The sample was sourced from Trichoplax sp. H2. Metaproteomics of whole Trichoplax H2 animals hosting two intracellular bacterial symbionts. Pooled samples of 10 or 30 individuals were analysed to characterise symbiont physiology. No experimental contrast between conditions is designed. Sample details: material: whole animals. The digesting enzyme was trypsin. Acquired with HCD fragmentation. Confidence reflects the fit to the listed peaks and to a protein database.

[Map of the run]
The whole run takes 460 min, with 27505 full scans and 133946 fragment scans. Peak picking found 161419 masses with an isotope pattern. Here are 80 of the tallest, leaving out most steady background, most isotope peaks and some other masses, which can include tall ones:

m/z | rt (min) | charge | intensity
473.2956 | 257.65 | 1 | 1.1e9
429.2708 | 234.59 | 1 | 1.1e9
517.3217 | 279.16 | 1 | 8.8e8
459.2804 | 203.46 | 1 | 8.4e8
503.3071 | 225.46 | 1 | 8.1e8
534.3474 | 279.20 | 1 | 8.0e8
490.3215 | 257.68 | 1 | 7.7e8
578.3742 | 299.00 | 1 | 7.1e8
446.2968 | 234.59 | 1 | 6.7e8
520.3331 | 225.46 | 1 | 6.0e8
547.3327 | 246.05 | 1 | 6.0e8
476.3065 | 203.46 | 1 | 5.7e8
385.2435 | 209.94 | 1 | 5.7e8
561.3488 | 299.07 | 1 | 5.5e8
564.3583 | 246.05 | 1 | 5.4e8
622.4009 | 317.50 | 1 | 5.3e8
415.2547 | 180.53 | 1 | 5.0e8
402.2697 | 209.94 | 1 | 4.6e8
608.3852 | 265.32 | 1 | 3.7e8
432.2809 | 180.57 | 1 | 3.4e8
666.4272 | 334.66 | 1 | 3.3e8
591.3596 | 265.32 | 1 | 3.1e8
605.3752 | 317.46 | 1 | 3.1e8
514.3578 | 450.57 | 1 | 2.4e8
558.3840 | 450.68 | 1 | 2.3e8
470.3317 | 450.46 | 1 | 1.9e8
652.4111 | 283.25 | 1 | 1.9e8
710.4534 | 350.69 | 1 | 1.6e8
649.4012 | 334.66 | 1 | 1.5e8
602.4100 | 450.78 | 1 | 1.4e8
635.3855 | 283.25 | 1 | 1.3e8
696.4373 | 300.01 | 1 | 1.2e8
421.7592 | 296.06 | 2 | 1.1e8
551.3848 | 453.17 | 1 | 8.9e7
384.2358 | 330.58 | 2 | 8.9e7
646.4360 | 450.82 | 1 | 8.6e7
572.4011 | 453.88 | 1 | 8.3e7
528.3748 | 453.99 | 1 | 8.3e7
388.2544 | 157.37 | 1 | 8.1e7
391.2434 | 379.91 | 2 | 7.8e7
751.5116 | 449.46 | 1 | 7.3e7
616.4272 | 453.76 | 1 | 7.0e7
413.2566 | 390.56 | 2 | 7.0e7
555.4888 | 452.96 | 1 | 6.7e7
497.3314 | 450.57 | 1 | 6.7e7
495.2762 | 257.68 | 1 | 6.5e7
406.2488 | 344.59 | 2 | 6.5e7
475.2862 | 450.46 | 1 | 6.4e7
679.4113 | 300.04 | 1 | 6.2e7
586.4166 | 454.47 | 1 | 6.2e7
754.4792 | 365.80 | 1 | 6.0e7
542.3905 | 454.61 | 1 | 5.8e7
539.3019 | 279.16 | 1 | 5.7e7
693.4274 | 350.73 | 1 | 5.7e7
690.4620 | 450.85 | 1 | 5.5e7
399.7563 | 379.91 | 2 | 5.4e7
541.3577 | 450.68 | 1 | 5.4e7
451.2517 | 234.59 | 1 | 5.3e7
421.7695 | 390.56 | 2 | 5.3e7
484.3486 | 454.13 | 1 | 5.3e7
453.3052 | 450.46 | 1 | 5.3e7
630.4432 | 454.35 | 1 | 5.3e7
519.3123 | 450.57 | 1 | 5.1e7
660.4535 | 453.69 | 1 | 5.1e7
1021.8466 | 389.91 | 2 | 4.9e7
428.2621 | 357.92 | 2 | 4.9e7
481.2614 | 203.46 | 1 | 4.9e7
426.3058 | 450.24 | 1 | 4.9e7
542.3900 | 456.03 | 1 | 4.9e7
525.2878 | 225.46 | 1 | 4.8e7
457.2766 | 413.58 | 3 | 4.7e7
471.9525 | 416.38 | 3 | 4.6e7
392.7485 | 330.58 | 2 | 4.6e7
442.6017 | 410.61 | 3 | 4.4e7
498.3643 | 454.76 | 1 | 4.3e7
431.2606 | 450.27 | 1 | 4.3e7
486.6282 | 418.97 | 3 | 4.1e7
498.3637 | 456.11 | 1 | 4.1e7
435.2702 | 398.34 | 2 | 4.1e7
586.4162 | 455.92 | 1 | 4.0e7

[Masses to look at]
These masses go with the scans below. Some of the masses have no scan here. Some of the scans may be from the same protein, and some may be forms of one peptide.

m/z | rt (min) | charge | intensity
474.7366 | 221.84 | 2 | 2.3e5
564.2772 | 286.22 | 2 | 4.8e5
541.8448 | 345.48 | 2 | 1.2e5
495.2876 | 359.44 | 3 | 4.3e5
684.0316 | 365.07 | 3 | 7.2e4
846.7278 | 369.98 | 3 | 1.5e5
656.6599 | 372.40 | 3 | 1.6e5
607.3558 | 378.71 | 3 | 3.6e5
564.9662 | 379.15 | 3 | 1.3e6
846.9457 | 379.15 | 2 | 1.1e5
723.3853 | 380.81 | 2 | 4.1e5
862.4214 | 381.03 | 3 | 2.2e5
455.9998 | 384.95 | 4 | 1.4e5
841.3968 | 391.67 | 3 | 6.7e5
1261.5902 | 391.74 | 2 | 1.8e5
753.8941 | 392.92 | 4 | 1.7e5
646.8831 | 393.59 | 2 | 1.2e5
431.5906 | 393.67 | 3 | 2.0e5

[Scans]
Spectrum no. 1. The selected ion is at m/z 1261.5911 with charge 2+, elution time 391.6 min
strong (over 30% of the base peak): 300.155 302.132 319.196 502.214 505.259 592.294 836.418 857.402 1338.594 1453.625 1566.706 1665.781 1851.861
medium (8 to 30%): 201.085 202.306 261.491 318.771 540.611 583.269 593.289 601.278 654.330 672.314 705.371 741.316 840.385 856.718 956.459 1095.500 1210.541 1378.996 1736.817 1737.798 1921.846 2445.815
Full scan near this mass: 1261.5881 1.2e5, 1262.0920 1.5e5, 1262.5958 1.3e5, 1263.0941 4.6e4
Top candidate: AEVSDVANAVLDGADC(+57.02)VMLSGETAK - 0.99
What each peak is: 201.085 = b2, 300.155 = b3, 302.132 = internal-VSD, 319.196 = y3, 502.214 = b5, 505.259 = y5, 583.269 = b6-H2O, 592.294 = y6, 601.278 = b6, 672.314 = b7, 705.371 = y7, 836.418 = y8, 840.385 = b9-NH3, 857.402 = b9, 956.459 = b10, 1095.500 = y10, 1210.541 = y11, 1338.594 = y13, 1453.625 = y14, 1566.706 = y15, 1665.781 = y16, 1736.817 = y17

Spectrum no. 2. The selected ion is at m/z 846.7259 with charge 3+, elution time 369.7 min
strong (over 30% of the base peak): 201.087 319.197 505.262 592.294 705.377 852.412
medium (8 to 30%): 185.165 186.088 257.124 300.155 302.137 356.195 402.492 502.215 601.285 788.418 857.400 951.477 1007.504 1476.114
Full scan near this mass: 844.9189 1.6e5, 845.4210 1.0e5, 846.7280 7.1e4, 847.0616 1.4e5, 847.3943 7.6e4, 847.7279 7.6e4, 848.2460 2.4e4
Compared with scan 1, the neutral mass is about 15.99 Da heavier. Recurring here: that scan's b3, b5, b6, b9, y3, y5, y6 and y7. Shifted by that mass: that scan's y8 to 852.412.
Top candidate: AEVSDVANAVLDGADC(+57.02)VM(+15.99)LSGETAK - 0.90
What each peak is: 186.088 = internal-AN, 201.087 = b2, 257.124 = internal-ANA, 300.155 = b3, 302.137 = internal-VSD, 319.197 = y3, 356.195 = internal-VANA, 502.215 = b5, 505.262 = y5, 592.294 = y6, 601.285 = b6, 705.377 = y7, 788.418 = y8-CH4SO, 852.412 = y8, 857.400 = b9, 951.477 = y9

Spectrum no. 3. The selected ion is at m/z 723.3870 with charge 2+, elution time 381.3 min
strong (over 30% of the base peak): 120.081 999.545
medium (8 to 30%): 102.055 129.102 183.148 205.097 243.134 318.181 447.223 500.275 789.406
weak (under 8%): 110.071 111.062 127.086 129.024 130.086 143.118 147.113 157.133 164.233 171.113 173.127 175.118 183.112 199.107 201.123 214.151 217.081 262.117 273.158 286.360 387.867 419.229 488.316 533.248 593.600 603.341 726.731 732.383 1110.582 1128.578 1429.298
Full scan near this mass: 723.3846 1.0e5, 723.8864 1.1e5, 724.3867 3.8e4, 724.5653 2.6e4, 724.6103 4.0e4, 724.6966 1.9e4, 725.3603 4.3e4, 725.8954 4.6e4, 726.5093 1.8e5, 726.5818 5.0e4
Top candidate: FGLEPLGEDTVLR - 0.99
What each peak is: 102.055 = immonium E, 120.081 = immonium F, 143.118 = internal-GL-CO, 171.113 = internal-GL, 173.127 = internal-TV-CO, 175.118 = y1, 183.112 = internal-TV-H2O, 201.123 = internal-TV, 205.097 = b2, 217.081 = internal-DT, 243.134 = internal-LE, 318.181 = b3, 419.229 = a4, 447.223 = b4, 488.316 = y4, 500.275 = y9 2+, 603.341 = y5, 732.383 = y6, 789.406 = y7, 999.545 = y9, 1110.582 = y10-H2O, 1128.578 = y10

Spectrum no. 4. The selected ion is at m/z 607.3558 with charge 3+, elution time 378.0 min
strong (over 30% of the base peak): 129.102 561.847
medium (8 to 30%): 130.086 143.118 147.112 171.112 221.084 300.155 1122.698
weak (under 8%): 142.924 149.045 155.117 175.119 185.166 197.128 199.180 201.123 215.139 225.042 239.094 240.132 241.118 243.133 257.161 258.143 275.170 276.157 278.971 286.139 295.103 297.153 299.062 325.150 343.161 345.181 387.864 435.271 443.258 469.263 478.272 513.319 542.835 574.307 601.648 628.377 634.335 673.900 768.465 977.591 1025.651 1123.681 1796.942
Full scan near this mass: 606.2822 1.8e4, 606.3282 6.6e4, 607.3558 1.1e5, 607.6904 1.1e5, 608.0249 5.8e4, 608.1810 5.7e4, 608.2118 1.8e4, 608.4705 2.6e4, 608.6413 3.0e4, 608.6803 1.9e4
Top candidate: GDLGIEIPPEKVIIAQK - 0.90
What each peak is: 129.102 = y1-H2O, 130.086 = y1-NH3, 143.118 = internal-LG-CO, 147.112 = y1, 171.112 = internal-LG, 215.139 = internal-IE-CO, 243.133 = internal-IE, 257.161 = y2-H2O, 258.143 = a3, 275.170 = y2, 286.139 = b3, 300.155 = internal-GIE, 325.150 = b4-H2O, 343.161 = b4, 513.319 = y9 2+, 561.847 = y10 2+, 673.900 = y12-H2O 2+, 1122.698 = y10

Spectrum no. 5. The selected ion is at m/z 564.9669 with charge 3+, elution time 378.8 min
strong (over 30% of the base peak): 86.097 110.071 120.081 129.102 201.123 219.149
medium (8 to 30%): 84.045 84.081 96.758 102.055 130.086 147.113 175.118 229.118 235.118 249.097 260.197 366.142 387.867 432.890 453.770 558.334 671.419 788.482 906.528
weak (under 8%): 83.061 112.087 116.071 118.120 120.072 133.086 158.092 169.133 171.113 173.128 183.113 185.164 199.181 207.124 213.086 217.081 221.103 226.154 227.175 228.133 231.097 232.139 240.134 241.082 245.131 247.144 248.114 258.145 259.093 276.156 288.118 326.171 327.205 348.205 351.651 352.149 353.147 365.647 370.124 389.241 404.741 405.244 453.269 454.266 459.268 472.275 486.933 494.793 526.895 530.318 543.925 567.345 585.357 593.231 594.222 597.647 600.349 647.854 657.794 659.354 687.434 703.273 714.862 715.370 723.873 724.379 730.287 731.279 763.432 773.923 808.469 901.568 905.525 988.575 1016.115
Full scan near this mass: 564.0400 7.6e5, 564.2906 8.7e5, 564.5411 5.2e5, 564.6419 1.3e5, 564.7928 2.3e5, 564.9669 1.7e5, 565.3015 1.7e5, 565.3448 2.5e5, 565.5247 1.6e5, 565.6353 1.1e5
Top candidate: FVEEEAPKGLGFLEK - 0.99
What each peak is: 84.045 = immonium E-H2O, 84.081 = immonium K-NH3, 86.097 = immonium L/I, 102.055 = immonium E, 120.081 = immonium F, 129.102 = y1-H2O, 130.086 = y1-NH3, 147.113 = y1, 219.149 = a2, 228.133 = internal-GLG, 247.144 = b2, 258.145 = y2-H2O, 276.156 = y2, 389.241 = y3, 494.793 = y9 2+, 530.318 = y10 2+, 600.349 = internal-PKGLGF, 659.354 = y12 2+, 714.862 = y13-H2O 2+, 715.370 = y13-NH3 2+, 723.873 = y13 2+, 724.379 = y13 2+ isotope, 763.432 = y7, 988.575 = y9

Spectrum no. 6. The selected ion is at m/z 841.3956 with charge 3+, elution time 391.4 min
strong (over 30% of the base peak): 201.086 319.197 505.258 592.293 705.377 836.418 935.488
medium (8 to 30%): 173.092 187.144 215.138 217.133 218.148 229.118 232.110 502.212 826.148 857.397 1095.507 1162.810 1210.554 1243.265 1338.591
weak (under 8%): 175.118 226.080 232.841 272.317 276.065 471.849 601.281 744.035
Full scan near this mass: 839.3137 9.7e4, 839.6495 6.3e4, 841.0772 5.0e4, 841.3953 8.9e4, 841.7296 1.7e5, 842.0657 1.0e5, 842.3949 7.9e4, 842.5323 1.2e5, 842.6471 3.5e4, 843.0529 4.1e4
The same neutral mass as scan 1, in a different charge state and at about the same time. The peaks in common include scan 1's y3, y5, y6, y7, y8, y10, y11 and y13.
Top candidate: AEVSDVANAVLDGADC(+57.02)VMLSGETAK - 0.99
What each peak is: 173.092 = a2, 201.086 = b2, 218.148 = y2, 229.118 = internal-EV, 276.065 = internal-DC(+57.02), 319.197 = y3, 502.212 = b5, 505.258 = y5, 592.293 = y6, 601.281 = b6, 705.377 = y7, 836.418 = y8, 857.397 = b9, 935.488 = y9, 1095.507 = y10, 1210.554 = y11, 1338.591 = y13

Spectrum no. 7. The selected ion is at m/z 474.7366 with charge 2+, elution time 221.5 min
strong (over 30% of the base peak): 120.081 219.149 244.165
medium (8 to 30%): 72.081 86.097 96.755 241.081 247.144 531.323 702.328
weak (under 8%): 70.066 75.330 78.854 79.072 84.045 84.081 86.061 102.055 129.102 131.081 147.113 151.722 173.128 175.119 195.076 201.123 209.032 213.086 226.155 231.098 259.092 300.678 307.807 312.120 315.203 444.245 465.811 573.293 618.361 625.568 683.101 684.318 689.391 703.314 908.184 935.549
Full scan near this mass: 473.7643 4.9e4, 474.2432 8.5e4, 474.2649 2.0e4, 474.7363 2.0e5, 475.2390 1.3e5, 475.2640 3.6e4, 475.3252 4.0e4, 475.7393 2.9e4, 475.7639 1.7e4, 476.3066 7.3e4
Top candidate: FVEEEAPK - 0.99
What each peak is: 70.066 = immonium P, 72.081 = immonium V, 84.045 = immonium E-H2O, 84.081 = immonium K-NH3, 102.055 = immonium E, 120.081 = immonium F, 129.102 = y1-H2O, 147.113 = y1, 219.149 = a2, 226.155 = y2-H2O, 231.098 = internal-EE-CO, 241.081 = internal-EE-H2O, 244.165 = y2, 247.144 = b2, 259.092 = internal-EE, 315.203 = y3, 444.245 = y4, 573.293 = y5, 684.318 = y6-H2O, 702.328 = y6

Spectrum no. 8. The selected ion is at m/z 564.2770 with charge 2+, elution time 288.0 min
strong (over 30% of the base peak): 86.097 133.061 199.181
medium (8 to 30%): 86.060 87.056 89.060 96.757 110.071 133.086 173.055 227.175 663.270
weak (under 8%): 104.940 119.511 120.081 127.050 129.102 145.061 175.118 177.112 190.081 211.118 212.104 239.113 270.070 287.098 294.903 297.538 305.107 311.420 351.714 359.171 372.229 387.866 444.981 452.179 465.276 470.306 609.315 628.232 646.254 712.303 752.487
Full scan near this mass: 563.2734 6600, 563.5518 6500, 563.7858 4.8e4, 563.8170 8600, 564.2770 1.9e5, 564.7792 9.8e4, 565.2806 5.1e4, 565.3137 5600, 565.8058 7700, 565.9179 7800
Top candidate: not identified

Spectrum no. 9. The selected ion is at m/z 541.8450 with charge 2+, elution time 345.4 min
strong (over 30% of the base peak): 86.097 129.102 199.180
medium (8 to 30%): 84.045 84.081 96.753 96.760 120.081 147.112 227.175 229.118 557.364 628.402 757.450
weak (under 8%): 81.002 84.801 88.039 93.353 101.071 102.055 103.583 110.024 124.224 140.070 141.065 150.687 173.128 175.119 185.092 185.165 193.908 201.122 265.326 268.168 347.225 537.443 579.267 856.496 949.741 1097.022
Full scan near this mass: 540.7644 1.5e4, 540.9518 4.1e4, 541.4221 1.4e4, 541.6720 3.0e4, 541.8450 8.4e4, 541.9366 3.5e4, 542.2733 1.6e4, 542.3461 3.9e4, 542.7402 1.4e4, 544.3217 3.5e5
Top candidate: LLVEAPITVK - 0.99
What each peak is: 84.045 = immonium E-H2O, 84.081 = immonium K-NH3, 86.097 = immonium L/I, 102.055 = immonium E, 129.102 = y1-H2O, 147.112 = y1, 173.128 = internal-TV-CO, 199.180 = a2, 201.122 = internal-TV, 227.175 = b2, 229.118 = internal-VE, 347.225 = y3, 557.364 = y5, 628.402 = y6, 757.450 = y7

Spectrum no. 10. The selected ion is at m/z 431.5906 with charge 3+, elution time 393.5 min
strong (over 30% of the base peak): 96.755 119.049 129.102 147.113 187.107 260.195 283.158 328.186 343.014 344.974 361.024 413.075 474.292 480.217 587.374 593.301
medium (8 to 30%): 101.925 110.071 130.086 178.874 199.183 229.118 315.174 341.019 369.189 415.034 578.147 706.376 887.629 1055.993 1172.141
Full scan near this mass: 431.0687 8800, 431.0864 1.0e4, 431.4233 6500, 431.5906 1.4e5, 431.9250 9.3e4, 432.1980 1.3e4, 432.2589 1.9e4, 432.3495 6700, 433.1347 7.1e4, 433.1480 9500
Top candidate: DVHQLLLDVIK - 0.99
What each peak is: 110.071 = immonium H, 129.102 = y1-H2O, 130.086 = y1-NH3, 147.113 = y1, 187.107 = a2, 229.118 = internal-LD, 260.195 = y2, 328.186 = internal-LDV, 474.292 = y4, 480.217 = b4, 587.374 = y5, 593.301 = b5, 706.376 = b6

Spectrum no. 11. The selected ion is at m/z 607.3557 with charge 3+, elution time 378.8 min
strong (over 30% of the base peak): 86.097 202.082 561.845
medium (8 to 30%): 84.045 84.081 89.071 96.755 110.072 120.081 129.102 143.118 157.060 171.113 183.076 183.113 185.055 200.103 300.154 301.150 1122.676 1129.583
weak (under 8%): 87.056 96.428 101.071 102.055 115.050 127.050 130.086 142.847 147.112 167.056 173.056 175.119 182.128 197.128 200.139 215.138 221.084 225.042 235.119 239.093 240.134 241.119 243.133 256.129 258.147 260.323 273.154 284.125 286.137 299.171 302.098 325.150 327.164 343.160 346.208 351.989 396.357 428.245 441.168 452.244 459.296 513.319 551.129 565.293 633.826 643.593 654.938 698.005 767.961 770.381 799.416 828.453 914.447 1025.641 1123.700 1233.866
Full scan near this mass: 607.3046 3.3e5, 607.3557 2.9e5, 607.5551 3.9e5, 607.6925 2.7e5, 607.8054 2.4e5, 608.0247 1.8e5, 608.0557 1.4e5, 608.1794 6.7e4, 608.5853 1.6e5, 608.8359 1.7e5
The same precursor as scan 4. Shared peaks include scan 4's b3, b4, y1, y9 2+, y10 and y10 2+.
Top candidate: GDLGIEIPPEKVIIAQK - 0.99
What each peak is: 84.045 = immonium E-H2O, 84.081 = immonium K-NH3, 86.097 = immonium L/I, 101.071 = immonium Q, 102.055 = immonium E, 129.102 = y1-H2O, 130.086 = y1-NH3, 147.112 = y1, 173.056 = b2, 258.147 = a3, 286.137 = b3, 300.154 = internal-GIE, 325.150 = b4-H2O, 343.160 = b4, 346.208 = y3, 459.296 = y4, 513.319 = y9 2+, 561.845 = y10 2+, 767.961 = y14 2+, 1025.641 = y9, 1122.676 = y10

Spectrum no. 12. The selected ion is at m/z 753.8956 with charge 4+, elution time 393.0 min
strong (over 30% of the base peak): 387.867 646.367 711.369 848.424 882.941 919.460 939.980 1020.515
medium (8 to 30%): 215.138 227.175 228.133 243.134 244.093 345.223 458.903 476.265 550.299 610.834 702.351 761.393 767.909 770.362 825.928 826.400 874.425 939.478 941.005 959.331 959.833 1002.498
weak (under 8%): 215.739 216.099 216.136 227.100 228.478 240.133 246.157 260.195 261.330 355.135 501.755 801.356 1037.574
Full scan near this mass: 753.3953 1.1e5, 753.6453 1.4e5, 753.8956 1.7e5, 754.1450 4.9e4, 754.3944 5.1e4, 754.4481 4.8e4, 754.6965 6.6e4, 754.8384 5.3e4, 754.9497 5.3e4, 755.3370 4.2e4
Top candidate: IISKIENHEGVSNIDDIITASDGIMVAR with an M+2 precursor - 0.99
What each peak is: 215.138 = internal-IT, 216.099 = internal-EN-CO, 227.175 = b2, 228.133 = internal-NI, 243.134 = internal-IE, 244.093 = internal-EN, 246.157 = y2, 345.223 = y3, 476.265 = y4, 501.755 = y10-H2O 2+, 610.834 = b11 2+, 646.367 = y6, 711.369 = b13 2+, 761.393 = y7, 767.909 = b14 2+, 848.424 = y8, 874.425 = b16-NH3 2+, 882.941 = b16 2+, 919.460 = y9, 939.478 = b17 2+, 939.980 = b17 2+ isotope, 1002.498 = y10-H2O, 1020.515 = y10

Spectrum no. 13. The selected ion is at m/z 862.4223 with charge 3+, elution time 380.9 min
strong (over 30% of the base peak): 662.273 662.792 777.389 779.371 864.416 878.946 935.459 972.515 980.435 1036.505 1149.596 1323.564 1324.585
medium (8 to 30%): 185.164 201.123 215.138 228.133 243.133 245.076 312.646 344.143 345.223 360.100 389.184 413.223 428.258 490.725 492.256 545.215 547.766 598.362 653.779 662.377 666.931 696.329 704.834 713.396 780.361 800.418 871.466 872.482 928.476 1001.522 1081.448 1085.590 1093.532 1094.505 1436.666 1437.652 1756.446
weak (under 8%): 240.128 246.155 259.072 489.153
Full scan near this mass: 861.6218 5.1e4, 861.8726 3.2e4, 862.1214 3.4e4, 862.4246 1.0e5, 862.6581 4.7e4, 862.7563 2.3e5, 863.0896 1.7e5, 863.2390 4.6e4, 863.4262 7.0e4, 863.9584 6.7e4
Top candidate: IENHEGVSNIDDIITASDGIM(+15.99)VAR - 0.99
What each peak is: 215.138 = a2, 228.133 = internal-NI, 243.133 = b2, 246.155 = y2, 344.143 = internal-IDD, 345.223 = y3, 428.258 = y4-CH4SO, 490.725 = b9 2+, 492.256 = y4, 598.362 = y6-CH4SO, 653.779 = b12-NH3 2+, 662.377 = y6, 713.396 = y7-CH4SO, 777.389 = y7, 779.371 = b7, 800.418 = y8-CH4SO, 864.416 = y8, 871.466 = y9-CH4SO, 935.459 = y9, 980.435 = b9, 1036.505 = y10, 1085.590 = y11-CH4SO, 1093.532 = b10, 1149.596 = y11, 1323.564 = b12, 1436.666 = b13

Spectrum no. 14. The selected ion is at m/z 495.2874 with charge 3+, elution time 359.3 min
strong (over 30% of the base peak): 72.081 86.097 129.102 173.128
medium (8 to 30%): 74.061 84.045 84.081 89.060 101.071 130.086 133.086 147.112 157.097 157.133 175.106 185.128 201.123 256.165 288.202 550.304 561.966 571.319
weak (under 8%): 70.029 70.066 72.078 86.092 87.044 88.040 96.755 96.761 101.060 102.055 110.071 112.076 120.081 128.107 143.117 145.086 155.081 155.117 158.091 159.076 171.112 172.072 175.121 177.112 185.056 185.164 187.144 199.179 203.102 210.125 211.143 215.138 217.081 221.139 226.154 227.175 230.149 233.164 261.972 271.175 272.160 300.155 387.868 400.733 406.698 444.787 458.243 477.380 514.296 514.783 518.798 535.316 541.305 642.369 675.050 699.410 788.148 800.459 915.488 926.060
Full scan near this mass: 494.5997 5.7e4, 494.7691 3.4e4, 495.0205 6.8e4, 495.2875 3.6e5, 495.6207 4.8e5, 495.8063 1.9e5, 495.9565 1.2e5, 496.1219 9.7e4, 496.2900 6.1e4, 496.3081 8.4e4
Top candidate: TVAIALDTKGPEIR - 0.99
What each peak is: 70.066 = immonium P, 72.081 = immonium V, 74.061 = a1, 84.045 = immonium E-H2O, 84.081 = immonium K-NH3, 86.097 = immonium L/I, 88.040 = immonium D, 102.055 = immonium E, 143.117 = internal-VA-CO, 155.081 = internal-GP, 157.133 = internal-AI-CO, 158.091 = y1-NH3, 171.112 = internal-VA, 173.128 = a2, 175.121 = y1, 185.128 = internal-AI, 201.123 = b2, 217.081 = internal-DT, 230.149 = internal-TK, 256.165 = internal-AIA, 271.175 = y2-NH3, 272.160 = b3, 288.202 = y2, 300.155 = internal-ALD, 400.733 = y7 2+, 458.243 = y8 2+, 514.296 = y4, 514.783 = y9 2+, 541.305 = y10-H2O 2+, 550.304 = y10 2+, 571.319 = y5, 642.369 = y12 2+, 699.410 = y6, 800.459 = y7, 915.488 = y8

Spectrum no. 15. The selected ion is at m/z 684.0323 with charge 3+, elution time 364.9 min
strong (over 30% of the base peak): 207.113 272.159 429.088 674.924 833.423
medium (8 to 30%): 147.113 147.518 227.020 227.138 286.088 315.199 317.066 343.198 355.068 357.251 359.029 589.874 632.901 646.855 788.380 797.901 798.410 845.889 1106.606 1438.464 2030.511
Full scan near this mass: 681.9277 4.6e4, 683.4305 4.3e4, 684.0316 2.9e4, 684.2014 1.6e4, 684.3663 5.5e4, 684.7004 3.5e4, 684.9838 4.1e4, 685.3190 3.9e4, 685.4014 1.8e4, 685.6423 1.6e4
Top candidate: TGLIAGSGTGEVELKTGNAFK - 0.90
What each peak is: 147.113 = y1, 272.159 = b3, 646.855 = y12 2+, 797.901 = y16 2+, 833.423 = y17 2+, 1106.606 = y10

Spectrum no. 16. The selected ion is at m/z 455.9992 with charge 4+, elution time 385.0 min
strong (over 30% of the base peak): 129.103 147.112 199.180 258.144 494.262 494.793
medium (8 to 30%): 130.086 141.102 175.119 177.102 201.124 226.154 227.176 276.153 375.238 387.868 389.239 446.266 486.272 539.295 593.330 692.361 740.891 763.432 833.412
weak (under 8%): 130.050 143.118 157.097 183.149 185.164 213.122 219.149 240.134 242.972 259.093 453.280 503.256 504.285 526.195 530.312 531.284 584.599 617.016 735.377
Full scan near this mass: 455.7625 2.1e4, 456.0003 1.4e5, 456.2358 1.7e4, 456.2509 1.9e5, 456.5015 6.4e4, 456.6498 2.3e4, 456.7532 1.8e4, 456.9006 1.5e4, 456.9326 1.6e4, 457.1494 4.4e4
Relative to scan 5, the neutral mass is about 128.09 Da heavier. Recurring here: scan 5's y1, y2, y3, y7, y9 2+ and y10 2+. Shifted by that mass: that scan's b2 to 375.238 (b3 here).
Top candidate: KFVEEEAPKGLGFLEK - 0.99
What each peak is: 129.103 = y1-H2O, 130.086 = y1-NH3, 147.112 = y1, 226.154 = internal-PK, 258.144 = y2-H2O, 259.093 = internal-EE, 276.153 = y2, 375.238 = b3, 389.239 = y3, 446.266 = y8 2+, 453.280 = internal-PKGLG, 486.272 = b4-H2O, 494.793 = y9 2+, 504.285 = b4, 530.312 = y10 2+, 593.330 = y5, 763.432 = y7

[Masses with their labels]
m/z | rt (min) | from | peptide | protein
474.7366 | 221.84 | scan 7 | FVEEEAPK | glutathione transferase (B3S7H9)
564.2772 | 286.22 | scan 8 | unlabelled | -
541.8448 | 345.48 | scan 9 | LLVEAPITVK | Leukotriene A(4) hydrolase (B3RUY4)
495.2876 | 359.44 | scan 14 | TVAIALDTKGPEIR | Pyruvate kinase (B3RNS0)
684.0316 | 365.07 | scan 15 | TGLIAGSGTGEVELKTGNAFK | Pyruvate kinase (B3RNS0)
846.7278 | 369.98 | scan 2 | AEVSDVANAVLDGADC(+57.02)VM(+15.99)LSGETAK | Pyruvate kinase (B3RNS0)
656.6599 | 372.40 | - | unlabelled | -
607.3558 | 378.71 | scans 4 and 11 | GDLGIEIPPEKVIIAQK | Pyruvate kinase (B3RNS0)
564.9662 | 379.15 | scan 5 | FVEEEAPKGLGFLEK | glutathione transferase (B3S7H9)
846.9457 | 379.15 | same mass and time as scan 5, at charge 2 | FVEEEAPKGLGFLEK | glutathione transferase (B3S7H9)
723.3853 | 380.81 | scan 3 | FGLEPLGEDTVLR | NADPH--cytochrome P450 reductase (B3RJK4)
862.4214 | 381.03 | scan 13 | IENHEGVSNIDDIITASDGIM(+15.99)VAR | Pyruvate kinase (B3RNS0)
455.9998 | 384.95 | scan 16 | KFVEEEAPKGLGFLEK | glutathione transferase (B3S7H9)
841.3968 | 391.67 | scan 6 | AEVSDVANAVLDGADC(+57.02)VMLSGETAK | Pyruvate kinase (B3RNS0)
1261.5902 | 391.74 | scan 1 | AEVSDVANAVLDGADC(+57.02)VMLSGETAK | Pyruvate kinase (B3RNS0)
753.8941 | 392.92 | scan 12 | IISKIENHEGVSNIDDIITASDGIMVAR with an M+2 precursor | Pyruvate kinase (B3RNS0)
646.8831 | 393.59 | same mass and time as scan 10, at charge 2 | DVHQLLLDVIK | NADPH--cytochrome P450 reductase (B3RJK4)
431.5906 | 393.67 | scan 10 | DVHQLLLDVIK | NADPH--cytochrome P450 reductase (B3RJK4)

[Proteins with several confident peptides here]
- Scans 1, 2, 4, 6, 11, 12, 13, 14 and 15: 6 peptides of Pyruvate kinase (TRIADDRAFT_35480, B3RNS0, Trichoplax adhaerens). These scans cover residues 63-97, 223-267 and 299-323 of its 486 residues.
- Scans 3 and 10: 2 peptides of NADPH--cytochrome P450 reductase (TRIADDRAFT_63169, B3RJK4, Trichoplax adhaerens). These scans cover residues 223-235 and 628-638 of its 667 residues.
- Scans 5, 7 and 16: 3 peptides of glutathione transferase (TRIADDRAFT_30702, B3S7H9, Trichoplax adhaerens). These scans cover residues 91-106 of its 172 residues.